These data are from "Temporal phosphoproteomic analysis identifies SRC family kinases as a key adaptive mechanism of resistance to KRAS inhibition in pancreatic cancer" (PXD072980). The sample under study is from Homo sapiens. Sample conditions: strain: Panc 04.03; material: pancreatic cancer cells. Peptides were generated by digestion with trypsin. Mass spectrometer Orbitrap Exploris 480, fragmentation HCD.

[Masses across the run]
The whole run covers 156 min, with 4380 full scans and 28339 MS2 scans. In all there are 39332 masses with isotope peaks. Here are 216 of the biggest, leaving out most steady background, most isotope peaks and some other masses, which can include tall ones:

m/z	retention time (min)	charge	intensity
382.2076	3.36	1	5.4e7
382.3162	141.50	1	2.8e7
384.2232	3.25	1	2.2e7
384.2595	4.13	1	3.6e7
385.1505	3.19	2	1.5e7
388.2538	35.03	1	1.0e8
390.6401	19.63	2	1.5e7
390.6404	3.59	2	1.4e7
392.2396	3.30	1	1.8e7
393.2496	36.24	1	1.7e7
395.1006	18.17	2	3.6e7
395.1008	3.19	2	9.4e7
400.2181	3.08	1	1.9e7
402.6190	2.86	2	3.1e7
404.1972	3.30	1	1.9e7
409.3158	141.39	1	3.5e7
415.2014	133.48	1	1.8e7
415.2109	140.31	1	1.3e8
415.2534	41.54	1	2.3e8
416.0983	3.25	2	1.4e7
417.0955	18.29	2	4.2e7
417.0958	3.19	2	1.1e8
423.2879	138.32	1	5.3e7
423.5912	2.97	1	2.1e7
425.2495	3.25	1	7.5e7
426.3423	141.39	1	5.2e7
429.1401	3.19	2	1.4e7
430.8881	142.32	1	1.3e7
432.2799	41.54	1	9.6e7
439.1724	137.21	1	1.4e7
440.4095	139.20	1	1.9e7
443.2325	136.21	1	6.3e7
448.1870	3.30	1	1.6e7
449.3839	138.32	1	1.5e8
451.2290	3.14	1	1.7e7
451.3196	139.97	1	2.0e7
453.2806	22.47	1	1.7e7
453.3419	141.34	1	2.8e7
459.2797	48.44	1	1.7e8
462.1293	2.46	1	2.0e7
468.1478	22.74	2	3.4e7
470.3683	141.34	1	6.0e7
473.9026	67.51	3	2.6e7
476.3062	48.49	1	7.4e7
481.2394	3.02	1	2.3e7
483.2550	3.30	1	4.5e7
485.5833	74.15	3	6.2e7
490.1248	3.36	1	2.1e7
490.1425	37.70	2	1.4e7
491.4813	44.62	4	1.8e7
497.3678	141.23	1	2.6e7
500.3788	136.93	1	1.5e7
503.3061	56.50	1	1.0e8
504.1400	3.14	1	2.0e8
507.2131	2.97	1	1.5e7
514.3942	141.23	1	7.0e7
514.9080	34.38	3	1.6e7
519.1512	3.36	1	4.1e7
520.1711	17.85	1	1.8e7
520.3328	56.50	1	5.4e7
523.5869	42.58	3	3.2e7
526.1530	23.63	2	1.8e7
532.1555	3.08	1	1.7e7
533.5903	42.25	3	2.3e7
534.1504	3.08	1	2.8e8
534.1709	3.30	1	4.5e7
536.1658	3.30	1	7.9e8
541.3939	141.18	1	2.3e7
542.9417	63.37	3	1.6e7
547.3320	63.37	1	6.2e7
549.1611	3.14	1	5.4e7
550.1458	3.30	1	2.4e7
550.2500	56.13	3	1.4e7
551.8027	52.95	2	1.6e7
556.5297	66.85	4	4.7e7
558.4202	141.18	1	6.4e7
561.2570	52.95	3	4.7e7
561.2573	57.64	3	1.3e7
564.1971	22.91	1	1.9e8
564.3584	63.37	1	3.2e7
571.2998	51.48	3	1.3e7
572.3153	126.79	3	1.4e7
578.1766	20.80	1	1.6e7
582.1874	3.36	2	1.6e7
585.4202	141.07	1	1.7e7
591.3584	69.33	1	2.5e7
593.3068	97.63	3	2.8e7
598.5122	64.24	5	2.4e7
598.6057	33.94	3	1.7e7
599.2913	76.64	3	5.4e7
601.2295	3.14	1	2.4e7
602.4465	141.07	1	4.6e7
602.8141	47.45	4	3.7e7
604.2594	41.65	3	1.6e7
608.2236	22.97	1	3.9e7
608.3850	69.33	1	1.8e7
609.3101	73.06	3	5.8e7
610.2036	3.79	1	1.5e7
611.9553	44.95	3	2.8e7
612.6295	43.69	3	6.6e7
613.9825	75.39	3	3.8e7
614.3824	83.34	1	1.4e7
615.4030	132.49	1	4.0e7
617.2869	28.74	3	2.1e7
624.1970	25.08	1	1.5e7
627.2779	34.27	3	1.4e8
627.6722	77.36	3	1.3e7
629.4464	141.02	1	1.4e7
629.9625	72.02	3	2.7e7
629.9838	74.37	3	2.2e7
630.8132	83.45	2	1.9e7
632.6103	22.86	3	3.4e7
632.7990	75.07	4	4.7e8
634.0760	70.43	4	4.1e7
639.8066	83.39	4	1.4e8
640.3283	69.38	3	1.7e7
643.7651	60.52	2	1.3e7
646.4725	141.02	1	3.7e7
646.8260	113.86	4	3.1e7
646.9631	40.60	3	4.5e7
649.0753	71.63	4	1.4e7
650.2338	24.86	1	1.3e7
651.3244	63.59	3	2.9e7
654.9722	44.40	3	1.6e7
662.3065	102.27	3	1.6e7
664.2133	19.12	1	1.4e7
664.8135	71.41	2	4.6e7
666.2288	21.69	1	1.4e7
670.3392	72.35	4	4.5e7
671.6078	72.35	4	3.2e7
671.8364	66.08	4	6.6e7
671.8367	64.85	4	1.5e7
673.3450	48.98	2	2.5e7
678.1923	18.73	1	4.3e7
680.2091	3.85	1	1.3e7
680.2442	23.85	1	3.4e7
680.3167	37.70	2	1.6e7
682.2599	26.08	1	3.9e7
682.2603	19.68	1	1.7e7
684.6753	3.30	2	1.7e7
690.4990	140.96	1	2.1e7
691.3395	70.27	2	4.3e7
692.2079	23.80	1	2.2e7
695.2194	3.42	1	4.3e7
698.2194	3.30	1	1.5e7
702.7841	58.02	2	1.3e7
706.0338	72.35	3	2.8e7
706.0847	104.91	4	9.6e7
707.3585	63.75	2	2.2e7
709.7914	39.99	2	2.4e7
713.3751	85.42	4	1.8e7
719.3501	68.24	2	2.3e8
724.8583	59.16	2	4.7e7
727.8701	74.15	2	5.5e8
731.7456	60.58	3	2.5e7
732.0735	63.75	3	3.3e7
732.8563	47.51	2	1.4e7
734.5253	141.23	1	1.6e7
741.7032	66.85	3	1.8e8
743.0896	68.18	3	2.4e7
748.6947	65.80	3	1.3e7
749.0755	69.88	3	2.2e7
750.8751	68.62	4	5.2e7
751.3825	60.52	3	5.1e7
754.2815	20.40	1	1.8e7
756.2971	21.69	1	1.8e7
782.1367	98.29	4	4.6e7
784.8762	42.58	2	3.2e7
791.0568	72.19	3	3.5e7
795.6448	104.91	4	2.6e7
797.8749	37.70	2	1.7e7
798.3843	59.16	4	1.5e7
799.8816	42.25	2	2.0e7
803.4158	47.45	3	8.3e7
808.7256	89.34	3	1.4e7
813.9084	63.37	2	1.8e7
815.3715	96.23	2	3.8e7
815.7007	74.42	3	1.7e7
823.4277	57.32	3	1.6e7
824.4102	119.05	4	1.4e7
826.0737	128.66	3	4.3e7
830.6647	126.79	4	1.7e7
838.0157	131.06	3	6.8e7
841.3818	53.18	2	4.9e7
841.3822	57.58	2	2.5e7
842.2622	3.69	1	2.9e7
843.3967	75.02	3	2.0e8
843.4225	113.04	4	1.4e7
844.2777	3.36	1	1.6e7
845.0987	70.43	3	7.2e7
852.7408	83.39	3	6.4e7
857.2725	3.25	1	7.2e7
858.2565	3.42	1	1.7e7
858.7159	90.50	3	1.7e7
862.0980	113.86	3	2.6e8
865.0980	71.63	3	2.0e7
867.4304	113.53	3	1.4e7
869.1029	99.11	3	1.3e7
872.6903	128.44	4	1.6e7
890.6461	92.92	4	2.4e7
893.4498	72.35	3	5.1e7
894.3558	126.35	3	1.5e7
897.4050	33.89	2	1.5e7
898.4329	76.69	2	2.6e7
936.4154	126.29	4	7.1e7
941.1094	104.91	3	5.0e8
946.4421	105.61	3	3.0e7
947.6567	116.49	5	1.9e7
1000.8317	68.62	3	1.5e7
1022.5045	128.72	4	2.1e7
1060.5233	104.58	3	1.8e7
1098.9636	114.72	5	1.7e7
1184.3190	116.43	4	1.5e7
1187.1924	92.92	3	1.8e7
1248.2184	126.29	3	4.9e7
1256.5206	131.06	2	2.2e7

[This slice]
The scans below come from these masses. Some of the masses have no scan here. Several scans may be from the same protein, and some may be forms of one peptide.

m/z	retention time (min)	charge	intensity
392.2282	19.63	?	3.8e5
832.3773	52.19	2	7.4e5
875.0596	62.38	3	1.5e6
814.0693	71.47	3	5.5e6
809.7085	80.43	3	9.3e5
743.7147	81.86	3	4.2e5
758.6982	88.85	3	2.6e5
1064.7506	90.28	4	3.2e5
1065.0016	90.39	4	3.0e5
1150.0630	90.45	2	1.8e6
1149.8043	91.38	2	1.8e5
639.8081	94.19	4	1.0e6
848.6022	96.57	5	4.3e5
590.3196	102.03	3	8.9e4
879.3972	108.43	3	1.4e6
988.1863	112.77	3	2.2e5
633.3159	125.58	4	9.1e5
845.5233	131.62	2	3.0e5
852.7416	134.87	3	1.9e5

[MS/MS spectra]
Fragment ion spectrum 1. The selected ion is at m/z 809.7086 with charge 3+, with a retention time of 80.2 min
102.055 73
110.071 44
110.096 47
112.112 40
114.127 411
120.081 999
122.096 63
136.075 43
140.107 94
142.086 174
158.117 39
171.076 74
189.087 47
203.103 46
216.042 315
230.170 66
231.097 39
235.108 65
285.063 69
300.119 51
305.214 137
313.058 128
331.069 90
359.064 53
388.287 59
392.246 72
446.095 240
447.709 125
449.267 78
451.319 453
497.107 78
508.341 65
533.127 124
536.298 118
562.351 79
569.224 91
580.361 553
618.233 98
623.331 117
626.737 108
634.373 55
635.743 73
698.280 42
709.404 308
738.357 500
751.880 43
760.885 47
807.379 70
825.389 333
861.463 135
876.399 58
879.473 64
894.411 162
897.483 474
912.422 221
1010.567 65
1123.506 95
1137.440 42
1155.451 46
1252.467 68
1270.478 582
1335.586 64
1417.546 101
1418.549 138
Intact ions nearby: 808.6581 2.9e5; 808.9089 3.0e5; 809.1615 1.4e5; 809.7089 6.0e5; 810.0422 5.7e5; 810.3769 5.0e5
Top hit: (tmtpro)-SGSSDSSY(ph)DFLSTEEK(tmtpro)
Match confidence: 0.99
Assignments: Imm-E = 102.055, Imm-F = 120.081, Imm-Y = 136.075, int(ST-H2O) = 171.076, int(ST) = 189.087, int(TE-CO) = 203.103, Imm-Y(ph) = 216.042, int(TE) = 231.097, tag ion = 305.214, int(SY(ph)-H2O) = 313.058, int(SY(ph)) = 331.069, int(Y(ph)D) = 359.064, b1 = 392.246, int(SY(ph)D) = 446.095, b2 = 449.267, y1 = 451.319, int(DSSY(ph)) = 533.127, b3 = 536.298, y2-H2O = 562.351, y2 = 580.361, b4 = 623.331, y3 = 709.404, b5 = 738.357, b6-H2O = 807.379, b6 = 825.389, y5-H2O = 879.473, b7-H2O = 894.411, y5 = 897.483, b7 = 912.422, y6 = 1010.567, b8-H2O = 1137.440, b8 = 1155.451, b9-H2O = 1252.467, b9 = 1270.478, b10 = 1417.546, b10 13C = 1418.549

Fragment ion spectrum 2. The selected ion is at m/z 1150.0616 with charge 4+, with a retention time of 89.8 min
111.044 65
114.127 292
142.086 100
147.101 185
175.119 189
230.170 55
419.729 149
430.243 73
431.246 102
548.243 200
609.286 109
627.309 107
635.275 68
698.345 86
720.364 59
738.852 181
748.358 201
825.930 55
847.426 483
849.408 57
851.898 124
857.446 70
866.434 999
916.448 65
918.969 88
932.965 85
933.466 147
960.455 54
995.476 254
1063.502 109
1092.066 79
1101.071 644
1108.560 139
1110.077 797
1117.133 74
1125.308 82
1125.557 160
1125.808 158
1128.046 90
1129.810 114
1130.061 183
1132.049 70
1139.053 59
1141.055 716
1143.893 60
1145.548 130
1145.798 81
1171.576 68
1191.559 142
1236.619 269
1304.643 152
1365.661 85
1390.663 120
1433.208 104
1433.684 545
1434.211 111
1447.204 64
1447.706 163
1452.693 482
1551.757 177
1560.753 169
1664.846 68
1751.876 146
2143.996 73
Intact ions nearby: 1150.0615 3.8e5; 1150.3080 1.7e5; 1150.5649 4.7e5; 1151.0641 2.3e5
Top hit: (tmtpro)-RREDALSSEGC(cam)LWPSESTVSGNGIPEPQVY(ph)APPRPTDR with an M+2 precursor
Match confidence: 0.60
Assignments: y1 = 175.119, y7²⁺ = 419.729, b4²⁺ = 431.246, y12²⁺ = 738.852, y14²⁺ = 851.898, b13²⁺ = 932.965, b13²⁺ 13C = 933.466, b23²⁺ = 1390.663, b24²⁺ = 1447.204, b24²⁺ 13C = 1447.706

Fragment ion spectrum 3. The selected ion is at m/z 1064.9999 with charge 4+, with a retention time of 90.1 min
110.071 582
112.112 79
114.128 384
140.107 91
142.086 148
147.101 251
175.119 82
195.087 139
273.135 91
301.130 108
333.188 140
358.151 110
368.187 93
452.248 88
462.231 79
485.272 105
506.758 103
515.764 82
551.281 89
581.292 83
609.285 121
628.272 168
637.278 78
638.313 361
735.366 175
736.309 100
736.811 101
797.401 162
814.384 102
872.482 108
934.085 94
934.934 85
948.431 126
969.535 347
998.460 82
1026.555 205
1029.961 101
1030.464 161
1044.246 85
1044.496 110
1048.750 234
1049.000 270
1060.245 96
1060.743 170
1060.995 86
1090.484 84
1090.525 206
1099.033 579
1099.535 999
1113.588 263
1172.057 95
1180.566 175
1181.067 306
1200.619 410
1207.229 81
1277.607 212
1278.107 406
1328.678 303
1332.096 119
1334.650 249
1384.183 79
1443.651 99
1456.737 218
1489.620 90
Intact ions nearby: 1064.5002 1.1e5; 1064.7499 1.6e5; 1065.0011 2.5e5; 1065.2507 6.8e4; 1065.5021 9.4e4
Top hit: (tmtpro)-M(ox)EGPPPTY(ph)SEVIGHYPGSSFQHQQSSGPPSLLEGTR with an M+2 precursor
Match confidence: 0.95
Assignments: Imm-H = 110.071, y1 = 175.119, int(GH) = 195.087, int(HY-CO) = 273.135, int(HY) = 301.130, y3 = 333.188, int(GHY) = 358.151, b1 = 452.248, y4 = 462.231, y9²⁺ = 485.272, b2 = 581.292, b3 = 638.313, b4 = 735.366, y15²⁺ = 797.401, y8 = 872.482, b14²⁺ = 948.431, y9 = 969.535, y10 = 1026.555, b15²⁺ = 1029.961, b15²⁺ 13C = 1030.464, precursor-NH3⁴⁺ = 1060.245, y21-NH3²⁺ = 1090.525, y21²⁺ = 1099.033, y21²⁺ 13C = 1099.535, y11 = 1113.588, y22-NH3²⁺ = 1172.057, y22²⁺ = 1180.566, y22²⁺ 13C = 1181.067, y12 = 1200.619, y24²⁺ = 1277.607, y24²⁺ 13C = 1278.107, y13 = 1328.678, y14 = 1456.737, b10 = 1489.620

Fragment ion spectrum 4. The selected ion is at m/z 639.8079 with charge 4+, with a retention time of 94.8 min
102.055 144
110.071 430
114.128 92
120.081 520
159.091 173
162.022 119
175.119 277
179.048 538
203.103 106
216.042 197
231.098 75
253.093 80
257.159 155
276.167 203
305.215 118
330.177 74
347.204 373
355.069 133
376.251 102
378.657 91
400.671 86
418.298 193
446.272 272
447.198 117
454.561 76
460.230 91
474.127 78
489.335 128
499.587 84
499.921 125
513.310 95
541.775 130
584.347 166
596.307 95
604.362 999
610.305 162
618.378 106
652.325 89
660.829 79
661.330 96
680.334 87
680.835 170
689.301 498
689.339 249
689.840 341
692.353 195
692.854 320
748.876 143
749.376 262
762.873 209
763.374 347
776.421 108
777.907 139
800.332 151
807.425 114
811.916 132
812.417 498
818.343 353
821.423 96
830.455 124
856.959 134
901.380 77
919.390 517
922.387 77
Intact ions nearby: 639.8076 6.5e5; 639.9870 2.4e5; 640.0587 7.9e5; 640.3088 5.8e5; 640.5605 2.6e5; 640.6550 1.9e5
Top hit: (tmtpro)-IADPEHDHTGFLTEY(ph)VATR
Match confidence: 0.99
Assignments: Imm-E = 102.055, Imm-H = 110.071, Imm-F = 120.081, y1 = 175.119, int(TE-CO) = 203.103, Imm-Y(ph) = 216.042, int(TE) = 231.098, int(HD) = 253.093, y2 = 276.167, tag ion = 305.215, y3-NH3 = 330.177, y3 = 347.204, y6-H2O²⁺ = 400.671, b1 = 418.298, y4 = 446.272, int(TEY(ph)) = 474.127, b2 = 489.335, b7²⁺ = 541.775, b3 = 604.362, b8²⁺ = 610.305, b9²⁺ = 660.829, b9²⁺ 13C = 661.330, b10-H2O²⁺ = 680.334, y5 = 689.301, b10²⁺ = 689.339, b10²⁺ 13C = 689.840, b11²⁺ = 762.873, b11²⁺ 13C = 763.374, y6-H2O = 800.332, y6 = 818.343, b5 = 830.455, y7-H2O = 901.380, y7 = 919.390

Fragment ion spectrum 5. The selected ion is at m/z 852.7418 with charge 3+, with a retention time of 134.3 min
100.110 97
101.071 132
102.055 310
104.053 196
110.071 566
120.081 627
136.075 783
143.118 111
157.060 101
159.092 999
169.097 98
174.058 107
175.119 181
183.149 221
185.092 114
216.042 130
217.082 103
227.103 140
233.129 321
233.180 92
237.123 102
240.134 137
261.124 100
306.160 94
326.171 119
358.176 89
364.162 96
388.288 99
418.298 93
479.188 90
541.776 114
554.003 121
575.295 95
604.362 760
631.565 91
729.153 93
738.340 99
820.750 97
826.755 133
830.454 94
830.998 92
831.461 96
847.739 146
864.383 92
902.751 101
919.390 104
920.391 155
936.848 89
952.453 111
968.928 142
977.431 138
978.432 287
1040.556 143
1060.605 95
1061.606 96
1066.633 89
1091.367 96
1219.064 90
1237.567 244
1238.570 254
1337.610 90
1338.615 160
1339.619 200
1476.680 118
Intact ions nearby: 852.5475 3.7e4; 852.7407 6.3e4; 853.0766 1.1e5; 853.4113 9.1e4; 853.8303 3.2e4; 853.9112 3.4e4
The same neutral mass as scan 4, at another charge, but 40 min later. Recurring here: scan 4's b1, b3, b5, b7²⁺, y1 and y7.
Top hit: (tmtpro)-IADPEHDHTGFLTEY(ph)VATR
Match confidence: 0.90
Assignments: Imm-E = 102.055, Imm-H = 110.071, Imm-F = 120.081, Imm-Y = 136.075, y1 = 175.119, Imm-Y(ph) = 216.042, int(PEH) = 364.162, b1 = 418.298, int(DPEH) = 479.188, b7²⁺ = 541.776, b3 = 604.362, b5 = 830.454, b5 13C = 831.461, y7 = 919.390, y11 = 1337.610

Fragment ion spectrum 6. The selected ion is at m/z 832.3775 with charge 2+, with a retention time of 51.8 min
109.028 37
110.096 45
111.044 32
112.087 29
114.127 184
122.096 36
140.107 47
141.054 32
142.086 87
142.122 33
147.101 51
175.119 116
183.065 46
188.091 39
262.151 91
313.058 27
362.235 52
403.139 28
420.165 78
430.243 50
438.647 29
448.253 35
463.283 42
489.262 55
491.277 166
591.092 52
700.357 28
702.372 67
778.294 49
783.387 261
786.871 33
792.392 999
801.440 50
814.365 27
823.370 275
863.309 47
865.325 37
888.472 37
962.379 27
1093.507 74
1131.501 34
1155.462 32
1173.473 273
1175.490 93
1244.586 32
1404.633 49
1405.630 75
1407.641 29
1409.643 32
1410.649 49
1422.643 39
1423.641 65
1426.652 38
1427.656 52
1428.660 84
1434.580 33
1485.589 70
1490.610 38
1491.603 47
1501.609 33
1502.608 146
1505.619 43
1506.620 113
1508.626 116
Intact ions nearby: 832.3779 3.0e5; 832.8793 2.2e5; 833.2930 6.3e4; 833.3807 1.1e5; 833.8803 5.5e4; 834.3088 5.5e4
Top hit: (tmtpro)-WNPPAS(ph)AT(ph)LSR
Match confidence: 0.80
Assignments: Imm-R-NH3 = 112.087, y1 = 175.119, y2 = 262.151, precursor-H3PO4²⁺ = 783.387, precursor-H2O²⁺ = 823.370, y7 = 865.325, y8 = 962.379, y10-H2O = 1155.462, y10 = 1173.473

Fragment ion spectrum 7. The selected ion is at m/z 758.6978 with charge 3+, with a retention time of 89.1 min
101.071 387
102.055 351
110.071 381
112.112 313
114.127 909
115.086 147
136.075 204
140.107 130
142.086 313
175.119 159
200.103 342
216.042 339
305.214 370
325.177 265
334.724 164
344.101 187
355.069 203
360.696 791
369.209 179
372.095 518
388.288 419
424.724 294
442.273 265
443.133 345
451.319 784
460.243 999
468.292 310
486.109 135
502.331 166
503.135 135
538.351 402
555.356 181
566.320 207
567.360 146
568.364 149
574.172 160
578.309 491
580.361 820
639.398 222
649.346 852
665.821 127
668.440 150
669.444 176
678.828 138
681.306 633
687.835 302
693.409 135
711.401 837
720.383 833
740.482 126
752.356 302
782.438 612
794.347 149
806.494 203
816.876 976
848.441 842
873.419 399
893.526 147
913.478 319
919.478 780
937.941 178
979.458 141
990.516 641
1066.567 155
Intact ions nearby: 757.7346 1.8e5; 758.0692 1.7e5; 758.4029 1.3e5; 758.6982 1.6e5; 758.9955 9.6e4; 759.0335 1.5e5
Top hit: (tmtpro)-GTDAAQAAQY(ph)MAMEK(tmtpro)
Match confidence: 0.99
Assignments: Imm-Q = 101.071, Imm-E = 102.055, Imm-Y = 136.075, Imm-Y(ph) = 216.042, tag ion = 305.214, int(AQY(ph)) = 443.133, y1 = 451.319, int(QY(ph)M) = 503.135, int(AQY(ph)M) = 574.172, b3 = 578.309, y2 = 580.361, b4 = 649.346, y3 = 711.401, b5 = 720.383, y4 = 782.438, b6 = 848.441, y5 = 913.478, b7 = 919.478, b8 = 990.516

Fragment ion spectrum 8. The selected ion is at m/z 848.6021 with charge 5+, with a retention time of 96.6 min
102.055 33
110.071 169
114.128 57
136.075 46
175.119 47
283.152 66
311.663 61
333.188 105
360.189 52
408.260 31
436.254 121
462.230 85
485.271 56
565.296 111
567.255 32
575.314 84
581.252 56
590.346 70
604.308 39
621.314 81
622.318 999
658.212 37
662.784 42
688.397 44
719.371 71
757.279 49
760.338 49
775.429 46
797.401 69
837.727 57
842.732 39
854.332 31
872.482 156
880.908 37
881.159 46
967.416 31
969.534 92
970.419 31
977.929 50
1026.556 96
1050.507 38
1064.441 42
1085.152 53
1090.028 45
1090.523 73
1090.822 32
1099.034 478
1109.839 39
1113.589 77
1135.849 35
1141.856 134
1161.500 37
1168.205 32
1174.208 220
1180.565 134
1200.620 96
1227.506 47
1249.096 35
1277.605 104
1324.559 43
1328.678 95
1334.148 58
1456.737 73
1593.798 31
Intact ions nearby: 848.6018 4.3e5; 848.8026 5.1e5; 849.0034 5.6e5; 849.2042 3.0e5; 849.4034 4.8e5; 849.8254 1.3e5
Top hit: (tmtpro)-MEGPPPTY(ph)SEVIGHYPGSSFQHQQSSGPPSLLEGTR
Match confidence: 0.55
Alternative assignments: (tmtpro)-MEGPPPT(ph)YSEVIGHYPGSSFQHQQSSGPPSLLEGTR (0.25); (tmtpro)-MEGPPPTYS(ph)EVIGHYPGSSFQHQQSSGPPSLLEGTR (0.20)
Localization is not certain.
Assignments (best match): Imm-E = 102.055, Imm-H = 110.071, Imm-Y = 136.075, y1 = 175.119, y3 = 333.188, a1 = 408.260, b1 = 436.254, y4 = 462.230, y9²⁺ = 485.271, b2 = 565.296, y5 = 575.314, b3-H2O = 604.308, b3 = 622.318, int(PTY(ph)SE) = 658.212, y6 = 688.397, b4 = 719.371, int(PTY(ph)SEV) = 757.279, y7 = 775.429, y15²⁺ = 797.401, y8 = 872.482, y9 = 969.534, y10 = 1026.556, y20²⁺ = 1050.507, y21-H2O²⁺ = 1090.028, y21-NH3²⁺ = 1090.523, b27³⁺ = 1090.822, y21²⁺ = 1099.034, y11 = 1113.589, y31³⁺ = 1141.856, y32³⁺ = 1174.208, y22²⁺ = 1180.565, y12 = 1200.620, y23²⁺ = 1249.096, y24²⁺ = 1277.605, y13 = 1328.678, y25²⁺ = 1334.148, y14 = 1456.737, y15 = 1593.798

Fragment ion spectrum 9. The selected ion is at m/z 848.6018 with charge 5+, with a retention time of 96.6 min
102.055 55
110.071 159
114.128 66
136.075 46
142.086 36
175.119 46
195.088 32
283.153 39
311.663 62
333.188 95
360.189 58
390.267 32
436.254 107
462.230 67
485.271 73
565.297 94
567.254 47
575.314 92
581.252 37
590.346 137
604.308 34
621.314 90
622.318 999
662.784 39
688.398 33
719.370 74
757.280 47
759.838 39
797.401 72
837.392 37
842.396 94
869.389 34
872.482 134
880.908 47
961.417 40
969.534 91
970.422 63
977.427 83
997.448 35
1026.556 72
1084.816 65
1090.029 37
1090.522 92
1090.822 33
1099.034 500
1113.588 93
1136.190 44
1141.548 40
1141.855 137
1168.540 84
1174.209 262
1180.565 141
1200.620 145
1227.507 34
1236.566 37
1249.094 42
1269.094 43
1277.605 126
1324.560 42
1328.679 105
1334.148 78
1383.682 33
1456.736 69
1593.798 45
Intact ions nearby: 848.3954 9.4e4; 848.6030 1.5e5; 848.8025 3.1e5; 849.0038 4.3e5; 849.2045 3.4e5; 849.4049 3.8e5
Top hit: (tmtpro)-MEGPPPTY(ph)SEVIGHYPGSSFQHQQSSGPPSLLEGTR
Match confidence: 0.60
Alternative assignments: (tmtpro)-MEGPPPT(ph)YSEVIGHYPGSSFQHQQSSGPPSLLEGTR (0.25); (tmtpro)-MEGPPPTYS(ph)EVIGHYPGSSFQHQQSSGPPSLLEGTR (0.15)
Localization is not certain.
Assignments (best match): Imm-E = 102.055, Imm-H = 110.071, Imm-Y = 136.075, y1 = 175.119, int(GH) = 195.088, y3 = 333.188, b1 = 436.254, y4 = 462.230, y9²⁺ = 485.271, b2 = 565.297, y5 = 575.314, b3-H2O = 604.308, b3 = 622.318, y6 = 688.398, b4 = 719.370, int(PTY(ph)SEV) = 757.280, y15²⁺ = 797.401, y8 = 872.482, y9 = 969.534, y10 = 1026.556, y21-H2O²⁺ = 1090.029, y21-NH3²⁺ = 1090.522, b27³⁺ = 1090.822, y21²⁺ = 1099.034, y11 = 1113.588, y31³⁺ = 1141.855, y32³⁺ = 1174.209, y22²⁺ = 1180.565, y12 = 1200.620, y23²⁺ = 1249.094, y24-NH3²⁺ = 1269.094, y24²⁺ = 1277.605, y13 = 1328.679, y25²⁺ = 1334.148, y26²⁺ = 1383.682, y14 = 1456.736, y15 = 1593.798

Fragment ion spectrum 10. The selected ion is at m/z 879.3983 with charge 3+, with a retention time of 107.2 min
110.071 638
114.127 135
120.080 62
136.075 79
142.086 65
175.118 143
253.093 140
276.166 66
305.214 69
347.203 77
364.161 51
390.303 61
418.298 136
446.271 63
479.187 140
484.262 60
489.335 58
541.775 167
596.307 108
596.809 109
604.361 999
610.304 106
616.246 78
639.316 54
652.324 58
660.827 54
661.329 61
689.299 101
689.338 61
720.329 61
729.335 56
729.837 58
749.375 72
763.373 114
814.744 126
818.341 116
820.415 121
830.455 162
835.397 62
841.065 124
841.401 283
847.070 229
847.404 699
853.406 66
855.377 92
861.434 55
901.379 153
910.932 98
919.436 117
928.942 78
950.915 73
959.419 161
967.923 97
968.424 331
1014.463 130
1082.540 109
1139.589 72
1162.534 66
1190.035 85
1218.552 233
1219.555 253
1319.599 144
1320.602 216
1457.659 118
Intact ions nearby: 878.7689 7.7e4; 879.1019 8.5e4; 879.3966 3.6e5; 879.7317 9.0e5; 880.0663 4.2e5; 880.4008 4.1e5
Relative to scan 5, this peptide measures about 79.97 Da heavier. Recurring here: that scan's b1, b3, b5, b7²⁺ and y1.
Top hit: (tmtpro)-IADPEHDHTGFLT(ph)EY(ph)VATR
Match confidence: 0.99
Assignments: Imm-H = 110.071, Imm-F = 120.080, Imm-Y = 136.075, y1 = 175.118, int(HD) = 253.093, y2 = 276.166, tag ion = 305.214, y3 = 347.203, int(PEH) = 364.161, a1 = 390.303, b1 = 418.298, y4 = 446.271, int(DPEH) = 479.187, b6²⁺ = 484.262, b2 = 489.335, b7²⁺ = 541.775, b3 = 604.361, b8²⁺ = 610.304, int(PEHDH) = 616.246, b9²⁺ = 660.827, b9²⁺ 13C = 661.329, y5 = 689.299, b10²⁺ = 689.338, y6 = 818.341, b5 = 830.455, y7-H3PO4 = 901.379, y16-H3PO4²⁺ = 967.923, y8-H3PO4 = 1014.463, b7 = 1082.540, y10-H3PO4 = 1218.552, y10-H3PO4 13C = 1219.555, y11-H3PO4 = 1319.599, y11-H3PO4 13C = 1320.602

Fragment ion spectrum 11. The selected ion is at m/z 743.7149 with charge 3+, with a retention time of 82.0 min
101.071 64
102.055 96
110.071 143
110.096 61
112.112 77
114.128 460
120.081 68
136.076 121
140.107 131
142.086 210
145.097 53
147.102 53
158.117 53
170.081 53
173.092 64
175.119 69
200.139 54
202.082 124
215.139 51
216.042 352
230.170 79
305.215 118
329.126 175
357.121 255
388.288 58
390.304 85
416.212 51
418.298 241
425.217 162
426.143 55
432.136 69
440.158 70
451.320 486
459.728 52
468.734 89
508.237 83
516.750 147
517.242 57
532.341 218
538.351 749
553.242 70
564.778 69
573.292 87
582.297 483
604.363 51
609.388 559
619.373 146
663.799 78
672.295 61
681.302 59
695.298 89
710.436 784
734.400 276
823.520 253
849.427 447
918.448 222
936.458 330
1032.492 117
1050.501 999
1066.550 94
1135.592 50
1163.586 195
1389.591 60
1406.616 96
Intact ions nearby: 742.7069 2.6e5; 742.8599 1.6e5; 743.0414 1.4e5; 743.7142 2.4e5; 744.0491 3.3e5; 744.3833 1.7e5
Top hit: (tmtpro)-INSDDSNLY(ph)LTASK(tmtpro)
Match confidence: 0.99
Assignments: Imm-Y = 136.076, int(TA-CO) = 145.097, int(TA) = 173.092, int(NS) = 202.082, int(LT) = 215.139, Imm-Y(ph) = 216.042, tag ion = 305.215, int(LY(ph)-CO) = 329.126, int(LY(ph)) = 357.121, a1 = 390.304, b1 = 418.298, int(NSDD) = 432.136, y1 = 451.320, b2 = 532.341, y2 = 538.351, y3 = 609.388, b3 = 619.373, y4 = 710.436, b4 = 734.400, y5 = 823.520, b5 = 849.427, b6-H2O = 918.448, b6 = 936.458, b7-H2O = 1032.492, b7 = 1050.501, y6 = 1066.550, a8 = 1135.592, b8 = 1163.586, b9-NH3 = 1389.591, b9 = 1406.616

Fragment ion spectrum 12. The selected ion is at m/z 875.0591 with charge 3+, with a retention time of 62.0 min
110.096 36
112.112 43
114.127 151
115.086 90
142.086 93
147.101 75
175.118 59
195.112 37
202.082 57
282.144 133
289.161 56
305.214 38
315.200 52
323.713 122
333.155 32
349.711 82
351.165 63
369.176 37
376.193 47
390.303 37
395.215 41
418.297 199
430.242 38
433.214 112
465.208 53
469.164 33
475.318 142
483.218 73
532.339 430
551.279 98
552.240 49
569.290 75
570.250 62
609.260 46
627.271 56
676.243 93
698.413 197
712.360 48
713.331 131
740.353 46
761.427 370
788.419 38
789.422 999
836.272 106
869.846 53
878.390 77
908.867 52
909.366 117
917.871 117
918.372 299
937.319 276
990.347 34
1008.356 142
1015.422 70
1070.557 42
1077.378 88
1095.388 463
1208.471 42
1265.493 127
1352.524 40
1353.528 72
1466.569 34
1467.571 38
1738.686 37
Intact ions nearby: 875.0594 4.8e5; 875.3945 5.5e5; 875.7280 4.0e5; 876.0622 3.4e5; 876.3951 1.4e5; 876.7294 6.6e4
Top hit: (tmtpro)-LGGPC(cam)PPSSNSGISATC(cam)Y(ph)GSGGR
Match confidence: 0.99
Assignments: y1 = 175.118, int(PP) = 195.112, int(SN) = 202.082, int(PPS) = 282.144, y3 = 289.161, tag ion = 305.214, int(PPSS) = 369.176, y4 = 376.193, a1 = 390.303, b1 = 418.297, y5 = 433.214, y8²⁺ = 469.164, b2 = 475.318, int(PPSSN) = 483.218, b3 = 532.339, int(PPSSNS) = 570.250, y6 = 676.243, a5 = 761.427, b5 = 789.422, y7 = 836.272, y18-H2O²⁺ = 908.867, y18-NH3²⁺ = 909.366, y18²⁺ = 917.871, y8 = 937.319, y9-H2O = 990.347, y9 = 1008.356, b8 = 1070.557, y10-H2O = 1077.378, y10 = 1095.388, y11 = 1208.471, y12 = 1265.493, y13 = 1352.524, y14 = 1466.569, y14 13C = 1467.571

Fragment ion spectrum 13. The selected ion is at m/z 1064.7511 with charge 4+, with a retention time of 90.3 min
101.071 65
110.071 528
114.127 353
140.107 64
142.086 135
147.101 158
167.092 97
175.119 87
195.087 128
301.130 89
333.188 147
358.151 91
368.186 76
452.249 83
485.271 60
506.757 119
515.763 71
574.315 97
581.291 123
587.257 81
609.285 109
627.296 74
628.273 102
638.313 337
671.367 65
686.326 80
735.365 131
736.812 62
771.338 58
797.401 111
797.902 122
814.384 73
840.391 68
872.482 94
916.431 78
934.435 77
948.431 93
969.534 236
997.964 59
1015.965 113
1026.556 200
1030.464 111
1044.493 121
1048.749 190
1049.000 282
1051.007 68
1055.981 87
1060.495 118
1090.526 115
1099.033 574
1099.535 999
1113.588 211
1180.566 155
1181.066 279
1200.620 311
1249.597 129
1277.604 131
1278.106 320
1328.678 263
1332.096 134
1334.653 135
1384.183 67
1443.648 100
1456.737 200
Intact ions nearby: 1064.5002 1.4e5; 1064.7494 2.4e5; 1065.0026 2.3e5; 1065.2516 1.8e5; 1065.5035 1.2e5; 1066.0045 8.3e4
Top hit: (tmtpro)-M(ox)EGPPPTY(ph)SEVIGHYPGSSFQHQQSSGPPSLLEGTR with an M+1 precursor
Match confidence: 0.70
Alternative assignments: (tmtpro)-M(ox)EGPPPT(ph)YSEVIGHYPGSSFQHQQSSGPPSLLEGTR with an M+1 precursor (0.10); (tmtpro)-M(ox)EGPPPTYS(ph)EVIGHYPGSSFQHQQSSGPPSLLEGTR with an M+1 precursor (0.10)
Localization is not certain.
Assignments (best match): Imm-Q = 101.071, Imm-H = 110.071, int(GH-CO) = 167.092, y1 = 175.119, int(GH) = 195.087, int(HY) = 301.130, y3 = 333.188, int(GHY) = 358.151, b1 = 452.249, y9²⁺ = 485.271, b3-CH4SO = 574.315, b2 = 581.291, b3 = 638.313, y6-NH3 = 671.367, b4 = 735.365, y15²⁺ = 797.401, y15²⁺ 13C = 797.902, y8 = 872.482, b14²⁺ = 948.431, y9 = 969.534, y10 = 1026.556, y21-NH3²⁺ = 1090.526, y21²⁺ = 1099.033, y21²⁺ 13C = 1099.535, y11 = 1113.588, y22²⁺ = 1180.566, y22²⁺ 13C = 1181.066, y12 = 1200.620, y24²⁺ = 1277.604, y24²⁺ 13C = 1278.106, y13 = 1328.678, y14 = 1456.737

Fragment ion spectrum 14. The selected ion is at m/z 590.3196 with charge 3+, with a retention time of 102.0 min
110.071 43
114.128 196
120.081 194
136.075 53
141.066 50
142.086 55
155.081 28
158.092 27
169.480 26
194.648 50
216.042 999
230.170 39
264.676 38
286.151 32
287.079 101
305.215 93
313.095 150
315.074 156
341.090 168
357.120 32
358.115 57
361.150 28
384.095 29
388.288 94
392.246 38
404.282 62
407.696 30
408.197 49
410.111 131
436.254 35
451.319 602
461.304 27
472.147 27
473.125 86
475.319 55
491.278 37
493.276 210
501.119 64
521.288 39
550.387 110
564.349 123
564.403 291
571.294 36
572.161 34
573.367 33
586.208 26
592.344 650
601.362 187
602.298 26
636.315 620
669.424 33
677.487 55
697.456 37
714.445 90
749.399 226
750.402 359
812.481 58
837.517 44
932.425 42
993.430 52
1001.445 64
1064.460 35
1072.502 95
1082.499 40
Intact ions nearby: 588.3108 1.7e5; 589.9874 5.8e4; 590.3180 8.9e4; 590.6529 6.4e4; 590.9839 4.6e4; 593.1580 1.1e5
Top hit: (tmtpro)-MGVPY(ph)C(cam)IIK(tmtpro)
Match confidence: 0.99
Assignments: Imm-Y = 136.075, Imm-Y(ph) = 216.042, tag ion = 305.215, b1 = 436.254, y1 = 451.319, b2 = 493.276, int(PY(ph)C(cam)) = 501.119, a3 = 564.349, y2 = 564.403, b3 = 592.344, y3 = 677.487, y4 = 837.517, b5 = 932.425

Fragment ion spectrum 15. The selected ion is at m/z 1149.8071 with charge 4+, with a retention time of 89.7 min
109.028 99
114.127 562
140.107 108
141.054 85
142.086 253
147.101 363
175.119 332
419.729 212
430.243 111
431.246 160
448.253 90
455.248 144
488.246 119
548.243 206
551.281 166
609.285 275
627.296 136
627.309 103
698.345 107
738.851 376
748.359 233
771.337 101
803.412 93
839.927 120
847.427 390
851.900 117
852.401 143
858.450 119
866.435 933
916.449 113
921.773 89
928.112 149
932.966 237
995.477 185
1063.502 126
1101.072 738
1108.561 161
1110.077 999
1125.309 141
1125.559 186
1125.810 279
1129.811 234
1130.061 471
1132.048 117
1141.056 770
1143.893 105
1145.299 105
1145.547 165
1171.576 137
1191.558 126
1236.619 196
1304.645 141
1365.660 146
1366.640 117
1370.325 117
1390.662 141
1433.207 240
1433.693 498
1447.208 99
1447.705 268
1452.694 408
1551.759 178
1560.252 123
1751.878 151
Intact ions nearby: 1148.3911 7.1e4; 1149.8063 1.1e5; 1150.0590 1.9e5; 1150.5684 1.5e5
Top hit: (tmtpro)-RREDALSSEGC(cam)LWPSESTVSGNGIPEPQVY(ph)APPRPTDR with an M+1 precursor
Match confidence: 0.90
Assignments: y1 = 175.119, y7²⁺ = 419.729, b4²⁺ = 431.246, y8²⁺ = 455.248, y4 = 488.246, y12²⁺ = 738.851, b12²⁺ = 839.927, y14²⁺ = 851.900, y14²⁺ 13C = 852.401, b13²⁺ = 932.966, precursor-NH3⁴⁺ = 1145.299, precursor-NH3⁴⁺ 13C = 1145.547, b23²⁺ = 1390.662, b24²⁺ = 1447.208, b24²⁺ 13C = 1447.705, b26²⁺ = 1560.252

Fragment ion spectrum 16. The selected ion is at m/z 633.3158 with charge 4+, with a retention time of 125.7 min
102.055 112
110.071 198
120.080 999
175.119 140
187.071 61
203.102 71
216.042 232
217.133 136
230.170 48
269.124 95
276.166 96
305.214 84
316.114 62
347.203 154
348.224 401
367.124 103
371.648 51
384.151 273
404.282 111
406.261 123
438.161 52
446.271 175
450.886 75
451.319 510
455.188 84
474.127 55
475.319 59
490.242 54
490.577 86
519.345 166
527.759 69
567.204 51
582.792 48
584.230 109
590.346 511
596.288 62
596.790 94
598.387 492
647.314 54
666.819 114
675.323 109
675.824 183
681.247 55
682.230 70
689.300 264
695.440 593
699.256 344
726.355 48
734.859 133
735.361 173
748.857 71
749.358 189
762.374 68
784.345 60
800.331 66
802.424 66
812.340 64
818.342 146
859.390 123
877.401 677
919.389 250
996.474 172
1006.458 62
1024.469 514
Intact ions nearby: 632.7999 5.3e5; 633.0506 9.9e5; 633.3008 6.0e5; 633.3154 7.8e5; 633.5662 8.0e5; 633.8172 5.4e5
Top hit: (tmtpro)-TLY(ph)DFPGNDAEDLPFK(tmtpro)
Match confidence: 0.99
Assignments: Imm-E = 102.055, Imm-F = 120.080, int(DA) = 187.071, Imm-Y(ph) = 216.042, int(PGN) = 269.124, tag ion = 305.214, int(DAE) = 316.114, y3²⁺ = 348.224, int(PGND) = 384.151, b1 = 406.261, y1 = 451.319, int(PGNDA) = 455.188, b2 = 519.345, int(PGNDAE) = 584.230, y2 = 598.387, y3 = 695.440, b3 = 762.374, b4-H2O = 859.390, b4 = 877.401, a5 = 996.474, y14²⁺ = 1006.458, b5 = 1024.469

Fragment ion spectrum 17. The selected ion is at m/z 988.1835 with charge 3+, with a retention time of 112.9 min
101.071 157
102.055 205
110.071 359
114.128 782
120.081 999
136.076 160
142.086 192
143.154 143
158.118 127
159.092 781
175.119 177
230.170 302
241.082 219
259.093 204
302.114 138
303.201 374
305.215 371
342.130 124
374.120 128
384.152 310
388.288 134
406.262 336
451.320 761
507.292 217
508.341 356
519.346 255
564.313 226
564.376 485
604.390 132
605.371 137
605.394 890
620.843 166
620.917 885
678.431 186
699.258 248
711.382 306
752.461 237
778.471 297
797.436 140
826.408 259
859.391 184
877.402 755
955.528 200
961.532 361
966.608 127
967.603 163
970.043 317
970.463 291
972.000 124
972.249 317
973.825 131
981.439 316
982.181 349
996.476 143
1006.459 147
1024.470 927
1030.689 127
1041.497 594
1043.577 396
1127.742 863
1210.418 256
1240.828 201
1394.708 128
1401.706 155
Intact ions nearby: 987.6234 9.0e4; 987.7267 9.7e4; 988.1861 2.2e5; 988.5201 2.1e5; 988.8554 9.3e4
Relative to scan 16, this peptide measures about 432.29 Da heavier. Shared peaks include that scan's b1, b2, b4, b5 and y1. Shifted by that mass, divided by the ion's charge: scan 16's y2 to 1030.689 (y3 here), y3 to 1127.742 (y4 here), y3²⁺ to 564.376 (y4²⁺ here).
Top hit: (tmtpro)-TLY(ph)DFPGNDAEDLPFK(tmtpro)K(tmtpro)
Match confidence: 0.99
Assignments: Imm-E = 102.055, Imm-F = 120.081, Imm-Y = 136.076, tag ion = 305.215, int(PGND) = 384.152, b1 = 406.262, y1 = 451.320, b2 = 519.346, y4²⁺ = 564.376, y5²⁺ = 620.917, y6²⁺ = 678.431, y8²⁺ = 778.471, b4-H2O = 859.391, b4 = 877.402, precursor-H3PO4³⁺ = 955.528, y12-NH3²⁺ = 961.532, y12²⁺ = 970.043, precursor-H2O³⁺ = 982.181, a5 = 996.476, b5-H2O = 1006.459, b5 = 1024.470, y3 = 1030.689, y13²⁺ = 1043.577, y4 = 1127.742, y5 = 1240.828

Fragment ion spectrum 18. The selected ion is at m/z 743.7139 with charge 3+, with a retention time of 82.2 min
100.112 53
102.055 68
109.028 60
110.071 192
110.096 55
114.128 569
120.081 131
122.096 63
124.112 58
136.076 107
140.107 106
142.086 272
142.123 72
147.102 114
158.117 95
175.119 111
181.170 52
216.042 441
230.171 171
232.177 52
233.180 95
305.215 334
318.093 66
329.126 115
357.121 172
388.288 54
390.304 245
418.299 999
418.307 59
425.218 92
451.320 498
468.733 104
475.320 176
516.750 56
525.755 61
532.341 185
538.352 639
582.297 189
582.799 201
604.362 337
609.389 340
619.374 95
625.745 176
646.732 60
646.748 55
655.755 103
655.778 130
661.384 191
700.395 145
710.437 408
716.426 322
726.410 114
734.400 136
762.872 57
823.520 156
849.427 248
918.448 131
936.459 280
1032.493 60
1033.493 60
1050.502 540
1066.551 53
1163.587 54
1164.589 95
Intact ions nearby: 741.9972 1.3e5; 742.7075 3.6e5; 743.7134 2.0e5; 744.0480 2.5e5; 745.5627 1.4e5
The same precursor as scan 11 and at about the same time. Shared peaks include scan 11's b7, b8, y1, y2, y3, y4, y5 and y6.
Top hit: (tmtpro)-INSDDSNLY(ph)LTASK(tmtpro)
Match confidence: 0.99
Assignments: Imm-Y = 136.076, Imm-Y(ph) = 216.042, tag ion = 305.215, int(SDD) = 318.093, int(LY(ph)-CO) = 329.126, int(LY(ph)) = 357.121, a1 = 390.304, b1 = 418.299, y1 = 451.320, b2 = 532.341, y2 = 538.352, y3 = 609.389, b3 = 619.374, y4 = 710.437, b4 = 734.400, y5 = 823.520, b5 = 849.427, b6-H2O = 918.448, b6 = 936.459, b7-H2O = 1032.493, b7-H2O 13C = 1033.493, b7 = 1050.502, y6 = 1066.551, b8 = 1163.587

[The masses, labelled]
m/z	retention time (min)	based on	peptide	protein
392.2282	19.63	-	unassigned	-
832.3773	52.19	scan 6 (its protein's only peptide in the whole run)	(tmtpro)-WNPPAS(ph)AT(ph)LSR (uncertain)	FOLR3, if the peptide is right (rests on one peptide)
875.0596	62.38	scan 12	(tmtpro)-LGGPC(cam)PPSSNSGISATC(cam)Y(ph)GSGGR	PMEPA1
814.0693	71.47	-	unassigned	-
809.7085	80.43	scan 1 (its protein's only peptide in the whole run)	(tmtpro)-SGSSDSSY(ph)DFLSTEEK(tmtpro)	SARG (rests on one peptide)
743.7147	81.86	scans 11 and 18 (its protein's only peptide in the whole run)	(tmtpro)-INSDDSNLY(ph)LTASK(tmtpro)	RAB34 (rests on one peptide)
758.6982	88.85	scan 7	(tmtpro)-GTDAAQAAQY(ph)MAMEK(tmtpro)	KIAA1217
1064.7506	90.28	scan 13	(tmtpro)-M(ox)EGPPPTY(ph)SEVIGHYPGSSFQHQQSSGPPSLLEGTR with an M+1 precursor (site uncertain)	PMEPA1
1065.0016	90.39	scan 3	(tmtpro)-M(ox)EGPPPTY(ph)SEVIGHYPGSSFQHQQSSGPPSLLEGTR with an M+2 precursor	PMEPA1
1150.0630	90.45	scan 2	(tmtpro)-RREDALSSEGC(cam)LWPSESTVSGNGIPEPQVY(ph)APPRPTDR with an M+2 precursor (uncertain)	PMEPA1, if the peptide is right
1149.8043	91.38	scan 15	(tmtpro)-RREDALSSEGC(cam)LWPSESTVSGNGIPEPQVY(ph)APPRPTDR with an M+1 precursor	PMEPA1
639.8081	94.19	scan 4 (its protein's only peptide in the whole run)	(tmtpro)-IADPEHDHTGFLTEY(ph)VATR	MAPK3 (rests on one peptide)
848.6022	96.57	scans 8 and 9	(tmtpro)-MEGPPPTY(ph)SEVIGHYPGSSFQHQQSSGPPSLLEGTR (site uncertain)	PMEPA1
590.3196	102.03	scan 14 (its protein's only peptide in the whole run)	(tmtpro)-MGVPY(ph)C(cam)IIK(tmtpro)	RPL7A (rests on one peptide)
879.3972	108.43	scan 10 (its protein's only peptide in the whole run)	(tmtpro)-IADPEHDHTGFLT(ph)EY(ph)VATR	MAPK3 (rests on one peptide)
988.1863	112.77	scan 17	(tmtpro)-TLY(ph)DFPGNDAEDLPFK(tmtpro)K(tmtpro)	CRKL
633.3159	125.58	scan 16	(tmtpro)-TLY(ph)DFPGNDAEDLPFK(tmtpro)	CRKL
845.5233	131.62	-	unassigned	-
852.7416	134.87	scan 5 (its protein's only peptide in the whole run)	(tmtpro)-IADPEHDHTGFLTEY(ph)VATR	MAPK3 (rests on one peptide)

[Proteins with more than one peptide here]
- Scans 3, 8, 9, 12, 13 and 15: 3 peptides of Protein TMEPAI (PMEPA1, Q969W9). These scans cover residues 81-118 and 202-260 of its 287 residues. Scan 2 may belong here too.
- Scans 16 and 17: 2 peptides of Crk-like protein (CRKL, P46109). These scans cover residues 130-146 of its 303 residues.